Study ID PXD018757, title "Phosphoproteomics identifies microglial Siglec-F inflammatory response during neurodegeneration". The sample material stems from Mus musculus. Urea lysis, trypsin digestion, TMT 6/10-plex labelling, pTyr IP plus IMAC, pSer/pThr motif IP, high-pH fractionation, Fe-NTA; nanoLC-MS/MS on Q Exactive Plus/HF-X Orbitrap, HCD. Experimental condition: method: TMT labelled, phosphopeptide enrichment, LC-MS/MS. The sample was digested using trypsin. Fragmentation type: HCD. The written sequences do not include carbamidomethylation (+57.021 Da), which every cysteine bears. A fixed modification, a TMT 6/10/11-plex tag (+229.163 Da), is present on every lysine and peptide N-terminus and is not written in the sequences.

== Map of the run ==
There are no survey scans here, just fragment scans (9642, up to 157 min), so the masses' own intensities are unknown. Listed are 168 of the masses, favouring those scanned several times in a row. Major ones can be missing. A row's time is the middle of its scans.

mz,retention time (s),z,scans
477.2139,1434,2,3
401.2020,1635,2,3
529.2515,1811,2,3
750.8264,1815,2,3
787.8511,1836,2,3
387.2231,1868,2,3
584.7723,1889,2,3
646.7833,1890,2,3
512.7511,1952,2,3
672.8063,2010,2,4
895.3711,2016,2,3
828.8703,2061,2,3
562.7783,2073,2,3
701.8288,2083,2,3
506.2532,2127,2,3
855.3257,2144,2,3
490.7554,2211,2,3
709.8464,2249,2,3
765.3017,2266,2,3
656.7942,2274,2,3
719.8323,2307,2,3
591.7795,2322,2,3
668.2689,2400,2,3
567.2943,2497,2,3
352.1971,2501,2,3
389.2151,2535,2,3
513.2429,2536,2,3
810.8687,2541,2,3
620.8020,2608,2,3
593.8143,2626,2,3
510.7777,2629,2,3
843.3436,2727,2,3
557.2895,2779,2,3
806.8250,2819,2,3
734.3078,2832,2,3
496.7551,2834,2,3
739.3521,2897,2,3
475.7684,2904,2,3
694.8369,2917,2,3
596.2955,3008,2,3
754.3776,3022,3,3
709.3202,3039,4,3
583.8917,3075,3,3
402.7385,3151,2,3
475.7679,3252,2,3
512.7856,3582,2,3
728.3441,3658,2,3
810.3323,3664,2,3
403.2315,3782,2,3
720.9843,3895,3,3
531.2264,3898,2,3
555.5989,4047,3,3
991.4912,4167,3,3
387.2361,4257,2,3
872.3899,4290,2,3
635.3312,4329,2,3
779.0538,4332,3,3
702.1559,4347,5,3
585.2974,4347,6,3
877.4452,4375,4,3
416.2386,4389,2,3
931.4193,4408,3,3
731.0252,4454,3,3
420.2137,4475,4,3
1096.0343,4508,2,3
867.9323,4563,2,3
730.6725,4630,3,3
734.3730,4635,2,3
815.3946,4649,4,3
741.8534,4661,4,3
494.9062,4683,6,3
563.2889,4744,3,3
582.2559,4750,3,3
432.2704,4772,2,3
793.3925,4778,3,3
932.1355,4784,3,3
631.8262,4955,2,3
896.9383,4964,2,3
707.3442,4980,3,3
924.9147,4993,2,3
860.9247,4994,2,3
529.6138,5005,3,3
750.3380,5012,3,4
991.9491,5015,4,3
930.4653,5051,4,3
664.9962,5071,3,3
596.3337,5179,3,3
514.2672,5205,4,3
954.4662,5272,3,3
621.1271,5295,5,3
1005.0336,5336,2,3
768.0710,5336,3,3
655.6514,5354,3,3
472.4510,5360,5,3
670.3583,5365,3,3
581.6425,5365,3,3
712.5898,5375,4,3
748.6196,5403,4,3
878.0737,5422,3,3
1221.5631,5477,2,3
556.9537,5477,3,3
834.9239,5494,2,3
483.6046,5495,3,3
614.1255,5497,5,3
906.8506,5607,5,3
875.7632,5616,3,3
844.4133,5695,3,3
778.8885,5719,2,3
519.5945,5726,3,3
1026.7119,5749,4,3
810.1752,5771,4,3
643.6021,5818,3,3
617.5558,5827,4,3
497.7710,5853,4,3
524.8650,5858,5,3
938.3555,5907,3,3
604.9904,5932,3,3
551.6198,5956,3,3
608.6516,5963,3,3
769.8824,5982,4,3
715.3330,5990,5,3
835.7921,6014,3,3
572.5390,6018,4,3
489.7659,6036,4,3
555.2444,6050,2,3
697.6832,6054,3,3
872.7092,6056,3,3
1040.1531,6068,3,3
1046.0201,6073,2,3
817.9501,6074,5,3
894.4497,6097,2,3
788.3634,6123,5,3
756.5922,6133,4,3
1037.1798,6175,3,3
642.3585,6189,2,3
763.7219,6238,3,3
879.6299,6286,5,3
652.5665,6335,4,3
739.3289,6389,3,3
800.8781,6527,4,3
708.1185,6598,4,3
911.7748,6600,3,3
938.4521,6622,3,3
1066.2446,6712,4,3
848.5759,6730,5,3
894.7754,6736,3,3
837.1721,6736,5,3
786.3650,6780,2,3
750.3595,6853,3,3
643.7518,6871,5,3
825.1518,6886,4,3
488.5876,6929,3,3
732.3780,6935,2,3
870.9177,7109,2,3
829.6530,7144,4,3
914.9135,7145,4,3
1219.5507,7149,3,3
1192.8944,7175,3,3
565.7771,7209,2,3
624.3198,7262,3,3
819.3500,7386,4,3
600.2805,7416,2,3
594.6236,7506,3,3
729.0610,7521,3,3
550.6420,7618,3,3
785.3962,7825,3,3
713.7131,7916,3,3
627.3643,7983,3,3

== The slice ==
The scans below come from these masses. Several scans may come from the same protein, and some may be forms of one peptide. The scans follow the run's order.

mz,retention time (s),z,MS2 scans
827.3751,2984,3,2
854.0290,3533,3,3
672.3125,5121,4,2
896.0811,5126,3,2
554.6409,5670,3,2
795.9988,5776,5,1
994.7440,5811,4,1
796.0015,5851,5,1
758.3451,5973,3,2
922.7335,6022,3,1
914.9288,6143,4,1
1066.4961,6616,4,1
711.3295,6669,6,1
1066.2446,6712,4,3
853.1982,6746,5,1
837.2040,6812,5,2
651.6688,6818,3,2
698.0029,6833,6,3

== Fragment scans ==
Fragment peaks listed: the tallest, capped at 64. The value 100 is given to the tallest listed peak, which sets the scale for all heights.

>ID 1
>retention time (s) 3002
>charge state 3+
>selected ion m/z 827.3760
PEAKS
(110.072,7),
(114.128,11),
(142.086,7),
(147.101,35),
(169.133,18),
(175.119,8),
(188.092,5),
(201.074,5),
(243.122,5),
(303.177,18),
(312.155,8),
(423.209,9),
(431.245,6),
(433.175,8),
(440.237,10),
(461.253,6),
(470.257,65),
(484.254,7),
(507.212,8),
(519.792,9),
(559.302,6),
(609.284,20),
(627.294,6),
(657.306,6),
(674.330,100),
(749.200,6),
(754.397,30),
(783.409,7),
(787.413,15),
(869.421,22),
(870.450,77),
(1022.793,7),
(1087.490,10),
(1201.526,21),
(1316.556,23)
ID: NSQDIT[+79.9663]PVDNSMDSNIHQR
Assignment confidence: 0.99
Lower-ranked matches: none in contention
From: Neogenin (Neo1, P97798)
Explained peaks: [(674.330, "b4"), (870.450, "b6-H3PO4"), (754.397, "y6"), (1316.556, "y11"), (869.421, "y7"), (1201.526, "y10"), (303.177, "y2"), (787.413, "b5"), (1087.490, "y9"), (440.237, "y3"), (423.209, "y3-NH3"), (312.155, "PVD internal"), (175.119, "y1"), (110.072, "imm(H)"), (657.306, "b4-NH3"), (559.302, "b3"), (431.245, "b2")]

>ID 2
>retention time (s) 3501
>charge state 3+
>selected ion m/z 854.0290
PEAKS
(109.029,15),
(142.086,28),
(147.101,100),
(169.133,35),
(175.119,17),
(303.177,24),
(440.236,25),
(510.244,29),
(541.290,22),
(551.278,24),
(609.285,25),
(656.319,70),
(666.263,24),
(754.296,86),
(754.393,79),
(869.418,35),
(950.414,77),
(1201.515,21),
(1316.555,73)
Compared with scan 1, the neutral mass is about 79.96 Da heavier. Shared peaks include that scan's y1, y2, y3, y6, y7 and y11. Moved by the same mass: that scan's b4 to 754.296.
ID: NS[+79.9663]QDIT[+79.9663]PVDNSMDSNIHQR
Assignment confidence: 0.99
Lower-ranked matches: none in contention
From: Neogenin (Neo1, P97798)
Explained peaks: [(754.296, "b4"), (754.393, "y6"), (950.414, "b6-H3PO4"), (1316.555, "y11"), (656.319, "b4-H3PO4"), (869.418, "y7"), (440.236, "y3"), (303.177, "y2"), (541.290, "b3-H3PO4"), (175.119, "y1")]

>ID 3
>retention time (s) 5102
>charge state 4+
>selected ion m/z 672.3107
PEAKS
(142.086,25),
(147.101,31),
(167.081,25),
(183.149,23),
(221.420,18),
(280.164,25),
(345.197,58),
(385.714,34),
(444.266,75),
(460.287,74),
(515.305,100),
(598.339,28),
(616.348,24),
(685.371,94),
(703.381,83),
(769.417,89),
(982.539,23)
ID: DVATSPIS[+79.9663]PTENNTT[+79.9663]PPDALTR
Assignment confidence: 0.50
Lower-ranked matches: DVATSPIS[+79.9663]PTENNT[+79.9663]TPPDALTR (0.15); DVATSPIS[+79.9663]PT[+79.9663]ENNTTPPDALTR (0.10); DVATSPISPTENNT[+79.9663]T[+79.9663]PPDALTR (0.05)
Too few site-determining ions to place the modification firmly.
From: Serine/threonine-protein kinase PAK 1 (Pak1, O88643), if the peptide is right
Explained peaks for the first candidate: [(515.305, "b3"), (685.371, "b5-H2O"), (769.417, "y7"), (703.381, "b5"), (444.266, "b2"), (460.287, "y4"), (345.197, "b1"), (598.339, "b4-H2O"), (616.348, "b4"), (982.539, "b8-H3PO4")]

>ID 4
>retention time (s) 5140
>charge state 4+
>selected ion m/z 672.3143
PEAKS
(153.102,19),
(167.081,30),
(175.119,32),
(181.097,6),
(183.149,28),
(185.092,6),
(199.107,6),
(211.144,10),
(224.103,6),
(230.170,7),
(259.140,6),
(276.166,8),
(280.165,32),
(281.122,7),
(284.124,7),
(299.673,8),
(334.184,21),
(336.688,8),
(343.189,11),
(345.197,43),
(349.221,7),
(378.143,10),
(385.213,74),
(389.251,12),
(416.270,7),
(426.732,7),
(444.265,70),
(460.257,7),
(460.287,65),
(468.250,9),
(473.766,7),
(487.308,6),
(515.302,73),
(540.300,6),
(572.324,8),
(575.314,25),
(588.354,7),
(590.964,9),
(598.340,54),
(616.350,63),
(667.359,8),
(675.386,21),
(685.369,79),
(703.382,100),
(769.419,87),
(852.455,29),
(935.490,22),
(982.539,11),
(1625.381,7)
ID: DVATSPIS[+79.9663]PTENNTT[+79.9663]PPDALTR
Assignment confidence: 0.85
Lower-ranked matches: none in contention
From: Serine/threonine-protein kinase PAK 1 (Pak1, O88643)
Explained peaks: [(703.382, "b5"), (769.419, "y7"), (685.369, "b5-H2O"), (385.213, "y7++"), (515.302, "b3"), (444.265, "b2"), (460.287, "y4"), (616.350, "b4"), (598.340, "b4-H2O"), (345.197, "b1"), (175.119, "y1"), (167.081, "SP-H2O internal"), (852.455, "y8-H3PO4"), (183.149, "PI-CO internal"), (575.314, "y5"), (675.386, "a5"), (389.251, "y3"), (982.539, "b8-H3PO4"), (211.144, "PI internal"), (378.143, "PIS[+79.9663] internal"), (276.166, "y2"), (336.688, "y6++"), (230.170, "whole tag"), (416.270, "a2"), (284.124, "PDA internal"), (588.354, "a4"), (426.732, "y8-H3PO4++"), (259.140, "y2-NH3"), (487.308, "a3"), (181.097, "PT-H2O internal"), (199.107, "PT internal"), (185.092, "SP internal")]

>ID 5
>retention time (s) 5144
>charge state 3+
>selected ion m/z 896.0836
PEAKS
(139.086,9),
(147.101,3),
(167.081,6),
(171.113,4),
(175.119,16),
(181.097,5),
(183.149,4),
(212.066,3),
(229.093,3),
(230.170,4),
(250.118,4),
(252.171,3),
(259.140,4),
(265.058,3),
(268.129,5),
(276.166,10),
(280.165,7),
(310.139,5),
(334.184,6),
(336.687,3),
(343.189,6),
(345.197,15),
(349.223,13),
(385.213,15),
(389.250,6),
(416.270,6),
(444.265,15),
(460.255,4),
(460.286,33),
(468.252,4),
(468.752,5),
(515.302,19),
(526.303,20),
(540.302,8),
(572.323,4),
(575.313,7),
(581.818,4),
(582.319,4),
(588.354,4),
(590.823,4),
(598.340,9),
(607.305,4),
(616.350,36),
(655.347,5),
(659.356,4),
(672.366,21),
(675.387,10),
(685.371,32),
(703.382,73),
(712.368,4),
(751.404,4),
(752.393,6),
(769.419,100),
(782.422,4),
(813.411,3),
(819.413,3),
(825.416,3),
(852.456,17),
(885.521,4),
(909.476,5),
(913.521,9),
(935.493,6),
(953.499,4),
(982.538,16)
Same neutral mass as scan 4, in a different charge state and at about the same time. Recurring here: that scan's y1, y2, y3, y4, y5, y6++, y7 and y7++.
ID: DVATSPIS[+79.9663]PTENNTT[+79.9663]PPDALTR
Assignment confidence: 0.95
Lower-ranked matches: none in contention
From: Serine/threonine-protein kinase PAK 1 (Pak1, O88643)
Explained peaks: [(769.419, "y7"), (703.382, "b5"), (616.350, "b4"), (460.286, "y4"), (685.371, "b5-H2O"), (672.366, "y6"), (515.302, "b3"), (852.456, "y8-H3PO4"), (175.119, "y1"), (982.538, "b8-H3PO4"), (385.213, "y7++"), (444.265, "b2"), (345.197, "b1"), (675.387, "a5"), (276.166, "y2"), (913.521, "b7"), (598.340, "b4-H2O"), (575.313, "y5"), (389.250, "y3"), (752.393, "y7-NH3"), (416.270, "a2"), (310.139, "PPD internal"), (655.347, "y6-NH3"), (171.113, "VA internal"), (782.422, "b6-H2O"), (230.170, "whole tag"), (259.140, "y2-NH3"), (751.404, "y7-H2O"), (885.521, "a7"), (953.499, "y9-H3PO4"), (588.354, "a4"), (336.687, "y6++"), (229.093, "NN internal"), (265.058, "S[+79.9663]P internal")]

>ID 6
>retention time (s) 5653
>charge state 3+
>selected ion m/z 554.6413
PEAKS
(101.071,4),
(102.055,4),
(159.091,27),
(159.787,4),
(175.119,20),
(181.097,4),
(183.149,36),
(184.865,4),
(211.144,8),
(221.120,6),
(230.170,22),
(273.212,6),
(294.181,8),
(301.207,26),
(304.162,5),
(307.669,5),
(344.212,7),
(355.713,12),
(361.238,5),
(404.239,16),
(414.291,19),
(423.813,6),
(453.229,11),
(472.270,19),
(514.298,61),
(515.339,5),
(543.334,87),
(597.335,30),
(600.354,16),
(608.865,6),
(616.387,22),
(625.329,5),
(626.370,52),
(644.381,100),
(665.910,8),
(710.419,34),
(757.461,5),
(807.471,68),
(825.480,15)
ID: ALETIPIT[+79.9663]PIER
Assignment confidence: 0.99
Lower-ranked matches: none in contention
From: Bridge-like lipid transfer protein family member 1 (Bltp1, A2AAE1)
Explained peaks: [(644.381, "b4"), (543.334, "b3"), (807.471, "y7-H3PO4"), (514.298, "y4"), (626.370, "b4-H2O"), (183.149, "IP-CO internal"), (710.419, "y6-H3PO4"), (597.335, "y5-H3PO4"), (301.207, "b1"), (230.170, "whole tag"), (616.387, "a4"), (175.119, "y1"), (414.291, "b2"), (404.239, "y7-H3PO4++"), (355.713, "y6-H3PO4++"), (453.229, "y7++"), (211.144, "IP internal"), (273.212, "a1"), (304.162, "y2"), (757.461, "b5"), (515.339, "a3"), (102.055, "imm(E)")]

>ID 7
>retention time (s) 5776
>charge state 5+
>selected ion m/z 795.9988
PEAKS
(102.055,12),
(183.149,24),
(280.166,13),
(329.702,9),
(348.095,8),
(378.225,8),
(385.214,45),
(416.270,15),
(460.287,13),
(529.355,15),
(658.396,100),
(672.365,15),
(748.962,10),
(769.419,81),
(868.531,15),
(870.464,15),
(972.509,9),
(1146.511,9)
ID: SVIEPLPVT[+79.9663]PTRDVATS[+79.9663]PISPTENNTTPPDALTR
Assignment confidence: 0.15
Lower-ranked matches: SVIEPLPVT[+79.9663]PTRDVATSPIS[+79.9663]PTENNTTPPDALTR (0.10); SVIEPLPVTPTRDVATS[+79.9663]PIS[+79.9663]PTENNTTPPDALTR (0.10)
Too few site-determining ions to place the modification firmly.
From: Serine/threonine-protein kinase PAK 1 (Pak1, O88643), if the peptide is right
Explained peaks for the first candidate: [(658.396, "b4"), (769.419, "y7"), (385.214, "y7++"), (672.365, "y6"), (868.531, "b6"), (870.464, "y8"), (416.270, "b2"), (529.355, "b3"), (460.287, "y4"), (102.055, "imm(E)")]

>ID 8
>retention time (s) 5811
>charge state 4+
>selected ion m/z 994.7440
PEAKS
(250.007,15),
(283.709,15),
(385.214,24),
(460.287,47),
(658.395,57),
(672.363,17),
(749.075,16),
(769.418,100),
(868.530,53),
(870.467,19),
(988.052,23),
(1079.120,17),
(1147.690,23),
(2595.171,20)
ID: SVIEPLPVT[+79.9663]PTRDVATSPIS[+79.9663]PTENNTTPPDALTR
Assignment confidence: 0.25
Lower-ranked matches: SVIEPLPVTPTRDVATS[+79.9663]PIS[+79.9663]PTENNTTPPDALTR (0.10); SVIEPLPVT[+79.9663]PTRDVATS[+79.9663]PISPTENNTTPPDALTR (0.05)
Too few site-determining ions to place the modification firmly.
From: Serine/threonine-protein kinase PAK 1 (Pak1, O88643), if the peptide is right
Explained peaks for the first candidate: [(769.418, "y7"), (658.395, "b4"), (868.530, "b6"), (460.287, "y4"), (385.214, "y7++"), (1147.690, "b9-H3PO4"), (988.052, "b17-H3PO4++"), (870.467, "y8"), (672.363, "y6")]

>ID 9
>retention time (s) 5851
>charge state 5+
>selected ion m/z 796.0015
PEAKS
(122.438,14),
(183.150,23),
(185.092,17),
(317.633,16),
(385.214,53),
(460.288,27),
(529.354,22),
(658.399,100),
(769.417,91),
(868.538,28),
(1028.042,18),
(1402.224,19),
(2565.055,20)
ID: SVIEPLPVT[+79.9663]PTRDVATS[+79.9663]PISPTENNTTPPDALTR
Assignment confidence: 0.25
Lower-ranked matches: none in contention
From: Serine/threonine-protein kinase PAK 1 (Pak1, O88643), if the peptide is right
Explained peaks: [(658.399, "b4"), (769.417, "y7"), (385.214, "y7++"), (868.538, "b6"), (460.288, "y4"), (529.354, "b3"), (1028.042, "b17-H3PO4++"), (185.092, "SP internal")]

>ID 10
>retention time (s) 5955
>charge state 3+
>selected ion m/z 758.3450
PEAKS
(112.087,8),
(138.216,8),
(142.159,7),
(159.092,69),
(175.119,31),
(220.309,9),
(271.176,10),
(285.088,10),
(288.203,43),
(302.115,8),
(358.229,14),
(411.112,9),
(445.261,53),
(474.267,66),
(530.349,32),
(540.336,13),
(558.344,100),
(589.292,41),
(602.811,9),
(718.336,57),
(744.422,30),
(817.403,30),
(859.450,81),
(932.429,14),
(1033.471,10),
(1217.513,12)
ID: QSLWDVS[+79.9663]DTDVEDGEIR
Assignment confidence: 0.80
Lower-ranked matches: QSLWDVSDT[+79.9663]DVEDGEIR (0.15)
Too few site-determining ions to place the modification firmly.
From: Delayed-rectifier potassium channel regulatory subunit KCNS2 (Kcns2, O35174)
Explained peaks for the first candidate: [(558.344, "b3"), (859.450, "b5"), (159.092, "imm(W)"), (474.267, "y4"), (718.336, "y6"), (445.261, "b2"), (288.203, "y2"), (589.292, "y5"), (530.349, "a3"), (175.119, "y1"), (744.422, "b4"), (817.403, "y7"), (932.429, "y8"), (358.229, "b1"), (540.336, "b3-H2O"), (1033.471, "y9"), (271.176, "y2-NH3"), (302.115, "WD internal"), (112.087, "imm(R-NH3)")]

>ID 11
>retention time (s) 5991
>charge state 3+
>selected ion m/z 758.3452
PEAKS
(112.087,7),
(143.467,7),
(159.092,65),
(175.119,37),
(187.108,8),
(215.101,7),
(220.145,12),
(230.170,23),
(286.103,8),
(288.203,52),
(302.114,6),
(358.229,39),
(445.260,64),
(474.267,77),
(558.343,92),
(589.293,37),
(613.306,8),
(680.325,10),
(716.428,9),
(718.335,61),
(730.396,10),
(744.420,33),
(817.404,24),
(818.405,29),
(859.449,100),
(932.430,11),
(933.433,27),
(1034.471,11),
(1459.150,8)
ID: QSLWDVS[+79.9663]DTDVEDGEIR
Assignment confidence: 0.50
Lower-ranked matches: QSLWDVSDT[+79.9663]DVEDGEIR (0.50)
Too few site-determining ions to place the modification firmly.
From: Delayed-rectifier potassium channel regulatory subunit KCNS2 (Kcns2, O35174)
Explained peaks for the first candidate: [(859.449, "b5"), (558.343, "b3"), (474.267, "y4"), (159.092, "imm(W)"), (445.260, "b2"), (718.335, "y6"), (288.203, "y2"), (358.229, "b1"), (175.119, "y1"), (589.293, "y5"), (744.420, "b4"), (817.404, "y7"), (230.170, "whole tag"), (932.430, "y8"), (716.428, "a4"), (187.108, "DV-CO internal"), (215.101, "DV internal"), (112.087, "imm(R-NH3)"), (302.114, "WD internal")]

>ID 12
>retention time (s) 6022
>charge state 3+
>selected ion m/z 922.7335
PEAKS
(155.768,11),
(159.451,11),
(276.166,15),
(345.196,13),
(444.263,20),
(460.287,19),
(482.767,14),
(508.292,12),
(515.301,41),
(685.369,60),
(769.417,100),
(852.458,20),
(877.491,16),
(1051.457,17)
Relative to scan 5, this peptide measures about 79.95 Da heavier. Shared peaks include that scan's b1, b2, b3, y2, y4 and y7.
ID: DVATS[+79.9663]PIS[+79.9663]PTENNTT[+79.9663]PPDALTR
Assignment confidence: 0.60
Lower-ranked matches: DVATS[+79.9663]PISPT[+79.9663]ENNTT[+79.9663]PPDALTR (0.05); DVATS[+79.9663]PISPTENNT[+79.9663]T[+79.9663]PPDALTR (0.05); DVAT[+79.9663]SPIS[+79.9663]PTENNTT[+79.9663]PPDALTR (0.05)
Too few site-determining ions to place the modification firmly.
From: Serine/threonine-protein kinase PAK 1 (Pak1, O88643), if the peptide is right
Explained peaks for the first candidate: [(769.417, "y7"), (685.369, "b5-H3PO4"), (515.301, "b3"), (852.458, "y8-H3PO4"), (444.263, "b2"), (460.287, "y4"), (276.166, "y2"), (345.196, "b1")]

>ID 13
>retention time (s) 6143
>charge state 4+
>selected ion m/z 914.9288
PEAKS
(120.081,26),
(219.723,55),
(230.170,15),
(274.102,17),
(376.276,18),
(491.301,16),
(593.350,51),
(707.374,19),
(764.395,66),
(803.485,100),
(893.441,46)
ID: YTVPLPS[+79.9663]PVQDSENLSGESGSFYEGTDDK
Assignment confidence: 0.75
Lower-ranked matches: none in contention
From: Microtubule-associated protein 2 (Map2, P20357), if the peptide is right
Explained peaks: [(803.485, "b5"), (764.395, "y5"), (593.350, "b3"), (893.441, "y6"), (120.081, "imm(F)"), (707.374, "y4"), (376.276, "y1"), (274.102, "SGE internal"), (491.301, "y2"), (230.170, "whole tag")]

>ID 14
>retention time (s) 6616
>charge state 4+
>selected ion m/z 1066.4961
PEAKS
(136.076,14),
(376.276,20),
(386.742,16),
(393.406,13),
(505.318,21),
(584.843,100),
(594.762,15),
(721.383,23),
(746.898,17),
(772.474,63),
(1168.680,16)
ID: GHDLS[+79.9663]PLASDILTNTSGS[+79.9663]MDEGDDYLPPTTPAVEK picked at isotope +1
Assignment confidence: 0.10
Lower-ranked matches: GHDLS[+79.9663]PLASDILTNTS[+79.9663]GSMDEGDDYLPPTTPAVEK picked at isotope +1 (0.10); GHDLS[+79.9663]PLAS[+79.9663]DILTNTSGSMDEGDDYLPPTTPAVEK picked at isotope +1 (0.10); GHDLS[+79.9663]PLASDILTNT[+79.9663]SGSMDEGDDYLPPTTPAVEK picked at isotope +1 (0.05)
Too few site-determining ions to place the modification firmly.
From: Microtubule-associated protein 2 (Map2, P20357), if the peptide is right
Explained peaks for the first candidate: [(584.843, "y9++"), (772.474, "y5"), (721.383, "b5-H3PO4"), (505.318, "y2"), (376.276, "y1"), (1168.680, "y9"), (386.742, "y5++"), (136.076, "imm(Y)")]

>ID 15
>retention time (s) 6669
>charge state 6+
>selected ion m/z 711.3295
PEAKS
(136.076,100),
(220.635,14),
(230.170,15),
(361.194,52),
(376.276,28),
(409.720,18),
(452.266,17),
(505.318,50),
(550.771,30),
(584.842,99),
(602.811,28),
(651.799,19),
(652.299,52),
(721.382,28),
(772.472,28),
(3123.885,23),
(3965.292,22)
ID: GHDLS[+79.9663]PLASDILTNTSGS[+79.9663]MDEGDDYLPPTTPAVEK picked at isotope +1
Assignment confidence: 0.15
Lower-ranked matches: GHDLS[+79.9663]PLASDILTNTS[+79.9663]GSMDEGDDYLPPTTPAVEK picked at isotope +1 (0.15); GHDLS[+79.9663]PLASDILT[+79.9663]N[+0.9840]TSGSMDEGDDYLPPTTPAVEK (0.10); GHDLS[+79.9663]PLASDILTNT[+79.9663]SGSMDEGDDYLPPTTPAVEK picked at isotope +1 (0.05)
From: Microtubule-associated protein 2 (Map2, P20357), if the peptide is right
Explained peaks for the first candidate: [(136.076, "imm(Y)"), (584.842, "y9++"), (652.299, "b10++ isotope"), (361.194, "b5-H3PO4++"), (505.318, "y2"), (550.771, "b8++"), (721.382, "b5-H3PO4"), (772.472, "y5"), (602.811, "b10-H3PO4++"), (376.276, "y1"), (651.799, "b10++"), (409.720, "b6-H3PO4++"), (230.170, "whole tag")]

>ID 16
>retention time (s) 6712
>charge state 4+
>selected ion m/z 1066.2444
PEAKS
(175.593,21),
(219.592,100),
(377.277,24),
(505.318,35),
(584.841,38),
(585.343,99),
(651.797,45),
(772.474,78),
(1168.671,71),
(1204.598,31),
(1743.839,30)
ID: GHDLS[+79.9663]PLASDILTNTS[+79.9663]GSMDEGDDYLPPTTPAVEK
Assignment confidence: 0.20
Lower-ranked matches: GHDLS[+79.9663]PLASDILTNTSGS[+79.9663]MDEGDDYLPPTTPAVEK (0.15); GHDLS[+79.9663]PLASDILTNT[+79.9663]SGSMDEGDDYLPPTTPAVEK (0.10); GHDLS[+79.9663]PLASDILTNTSGSMDEGDDY[+79.9663]LPPTTPAVEK (0.10)
Too few site-determining ions to place the modification firmly.
From: Microtubule-associated protein 2 (Map2, P20357), if the peptide is right
Explained peaks for the first candidate: [(772.474, "y5"), (1168.671, "y9"), (651.797, "b10++"), (584.841, "y9++"), (505.318, "y2"), (1743.839, "b14")]

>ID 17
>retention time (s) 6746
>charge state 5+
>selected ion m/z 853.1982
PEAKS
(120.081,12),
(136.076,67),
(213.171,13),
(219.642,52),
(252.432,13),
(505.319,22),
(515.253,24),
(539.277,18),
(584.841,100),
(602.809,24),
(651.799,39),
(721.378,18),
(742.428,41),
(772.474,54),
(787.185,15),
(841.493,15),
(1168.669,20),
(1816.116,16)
ID: GHDLS[+79.9663]PLASDILTNTSGS[+79.9663]MDEGDDYLPPTTPAVEK
Assignment confidence: 0.15
Lower-ranked matches: GHDLS[+79.9663]PLASDILTNTS[+79.9663]GSMDEGDDYLPPTTPAVEK (0.15); GHDLS[+79.9663]PLASDILTNTSGSMDEGDDY[+79.9663]LPPTTPAVEK (0.10); GHDLS[+79.9663]PLASDILTNT[+79.9663]SGSMDEGDDYLPPTTPAVEK (0.10)
Too few site-determining ions to place the modification firmly.
From: Microtubule-associated protein 2 (Map2, P20357), if the peptide is right
Explained peaks for the first candidate: [(584.841, "y9++"), (136.076, "imm(Y)"), (772.474, "y5"), (651.799, "b10++"), (602.809, "b10-H3PO4++"), (515.253, "b7++"), (505.319, "y2"), (1168.669, "y9"), (721.378, "b5-H3PO4"), (539.277, "b3")]

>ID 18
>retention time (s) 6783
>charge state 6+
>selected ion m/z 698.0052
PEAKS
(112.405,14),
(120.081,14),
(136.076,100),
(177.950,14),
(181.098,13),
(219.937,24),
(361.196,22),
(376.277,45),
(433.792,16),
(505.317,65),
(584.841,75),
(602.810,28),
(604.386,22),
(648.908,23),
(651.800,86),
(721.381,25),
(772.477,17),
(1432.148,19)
ID: GHDLS[+79.9663]PLASDILTNTSGSMDEGDDYLPPTTPAVEK picked at isotope +1
Assignment confidence: 0.55
Lower-ranked matches: none in contention
From: Microtubule-associated protein 2 (Map2, P20357), if the peptide is right
Explained peaks: [(136.076, "imm(Y)"), (651.800, "b10++"), (584.841, "y9++"), (505.317, "y2"), (376.277, "y1"), (602.810, "b10-H3PO4++"), (721.381, "b5-H3PO4"), (361.196, "b5-H3PO4++"), (604.386, "y3"), (772.477, "y5")]

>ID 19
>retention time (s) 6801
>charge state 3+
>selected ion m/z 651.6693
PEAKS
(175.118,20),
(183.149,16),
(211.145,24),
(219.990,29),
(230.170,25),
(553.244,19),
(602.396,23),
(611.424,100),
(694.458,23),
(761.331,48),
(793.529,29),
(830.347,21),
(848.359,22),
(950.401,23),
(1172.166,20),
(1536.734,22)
ID: WDDDSTIVT[+79.9663]PIILR
Assignment confidence: 0.90
Lower-ranked matches: none in contention
From: 1-phosphatidylinositol 4,5-bisphosphate phosphodiesterase beta-1 (Plcb1, Q9Z1B3)
Explained peaks: [(611.424, "y5"), (761.331, "b4"), (793.529, "y7-H3PO4"), (230.170, "whole tag"), (211.145, "PI internal"), (694.458, "y6-H3PO4"), (848.359, "b5"), (830.347, "b5-H2O"), (175.118, "y1"), (183.149, "PI-CO internal")]

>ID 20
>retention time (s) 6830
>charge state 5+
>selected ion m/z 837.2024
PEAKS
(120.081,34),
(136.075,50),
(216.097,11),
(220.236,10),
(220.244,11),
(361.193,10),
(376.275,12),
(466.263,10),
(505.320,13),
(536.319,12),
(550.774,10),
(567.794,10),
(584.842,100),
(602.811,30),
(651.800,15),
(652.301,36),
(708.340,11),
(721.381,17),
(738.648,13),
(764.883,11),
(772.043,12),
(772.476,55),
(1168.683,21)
ID: GHDLS[+79.9663]PLASDILTNTSGSMDEGDDYLPPTTPAVEK
Assignment confidence: 0.90
Lower-ranked matches: none in contention
From: Microtubule-associated protein 2 (Map2, P20357)
Explained peaks: [(584.842, "y9++"), (772.476, "y5"), (136.075, "imm(Y)"), (602.811, "b10-H3PO4++"), (1168.683, "y9"), (721.381, "b5-H3PO4"), (651.800, "b10++"), (505.320, "y2"), (536.319, "y8++"), (376.275, "y1"), (216.097, "TN internal"), (708.340, "b11++"), (764.883, "b12++"), (466.263, "b7-H3PO4++"), (550.774, "b8++"), (361.193, "b5-H3PO4++")]

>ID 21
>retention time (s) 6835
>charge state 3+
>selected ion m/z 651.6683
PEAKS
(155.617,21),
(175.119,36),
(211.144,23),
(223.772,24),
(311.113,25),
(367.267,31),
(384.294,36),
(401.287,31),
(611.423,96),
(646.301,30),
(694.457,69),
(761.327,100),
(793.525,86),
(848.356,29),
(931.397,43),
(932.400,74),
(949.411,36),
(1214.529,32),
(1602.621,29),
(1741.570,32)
Same precursor as scan 19. Shared peaks include that scan's b4, b5, y1 and y5.
ID: WDDDSTIVT[+79.9663]PIILR
Assignment confidence: 0.99
Lower-ranked matches: none in contention
From: 1-phosphatidylinositol 4,5-bisphosphate phosphodiesterase beta-1 (Plcb1, Q9Z1B3)
Explained peaks: [(761.327, "b4"), (611.423, "y5"), (793.525, "y7-H3PO4"), (694.457, "y6-H3PO4"), (931.397, "b6-H2O"), (949.411, "b6"), (175.119, "y1"), (401.287, "y3"), (646.301, "b3"), (848.356, "b5"), (211.144, "PI internal")]

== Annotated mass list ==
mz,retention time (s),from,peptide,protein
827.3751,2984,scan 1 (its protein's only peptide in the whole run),NSQDIT[+79.9663]PVDNSMDSNIHQR,Neo1 (rests on one peptide)
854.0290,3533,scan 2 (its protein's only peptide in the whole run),NS[+79.9663]QDIT[+79.9663]PVDNSMDSNIHQR,Neo1 (rests on one peptide)
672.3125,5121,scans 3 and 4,DVATSPIS[+79.9663]PTENNTT[+79.9663]PPDALTR,Pak1
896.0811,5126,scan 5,DVATSPIS[+79.9663]PTENNTT[+79.9663]PPDALTR,Pak1
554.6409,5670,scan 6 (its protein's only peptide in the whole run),ALETIPIT[+79.9663]PIER,Bltp1 (rests on one peptide)
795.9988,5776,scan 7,SVIEPLPVT[+79.9663]PTRDVATS[+79.9663]PISPTENNTTPPDALTR (only a guess),"Pak1, if the peptide is right"
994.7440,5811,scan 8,SVIEPLPVT[+79.9663]PTRDVATSPIS[+79.9663]PTENNTTPPDALTR (only a guess),"Pak1, if the peptide is right"
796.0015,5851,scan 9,SVIEPLPVT[+79.9663]PTRDVATS[+79.9663]PISPTENNTTPPDALTR (only a guess),"Pak1, if the peptide is right"
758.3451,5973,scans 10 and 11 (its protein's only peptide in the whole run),QSLWDVS[+79.9663]DTDVEDGEIR (site uncertain),Kcns2 (rests on one peptide)
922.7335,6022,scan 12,DVATS[+79.9663]PIS[+79.9663]PTENNTT[+79.9663]PPDALTR (uncertain),"Pak1, if the peptide is right"
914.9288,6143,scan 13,YTVPLPS[+79.9663]PVQDSENLSGESGSFYEGTDDK (uncertain),"Map2, if the peptide is right"
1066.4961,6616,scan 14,GHDLS[+79.9663]PLASDILTNTSGS[+79.9663]MDEGDDYLPPTTPAVEK picked at isotope +1 (only a guess),"Map2, if the peptide is right"
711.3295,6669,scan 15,GHDLS[+79.9663]PLASDILTNTSGS[+79.9663]MDEGDDYLPPTTPAVEK picked at isotope +1 (only a guess),"Map2, if the peptide is right"
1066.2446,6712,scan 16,GHDLS[+79.9663]PLASDILTNTS[+79.9663]GSMDEGDDYLPPTTPAVEK (only a guess),"Map2, if the peptide is right"
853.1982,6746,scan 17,GHDLS[+79.9663]PLASDILTNTSGS[+79.9663]MDEGDDYLPPTTPAVEK (only a guess),"Map2, if the peptide is right"
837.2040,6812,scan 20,GHDLS[+79.9663]PLASDILTNTSGSMDEGDDYLPPTTPAVEK,Map2
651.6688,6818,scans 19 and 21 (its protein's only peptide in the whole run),WDDDSTIVT[+79.9663]PIILR,Plcb1 (rests on one peptide)
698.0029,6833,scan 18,GHDLS[+79.9663]PLASDILTNTSGSMDEGDDYLPPTTPAVEK picked at isotope +1 (uncertain),"Map2, if the peptide is right"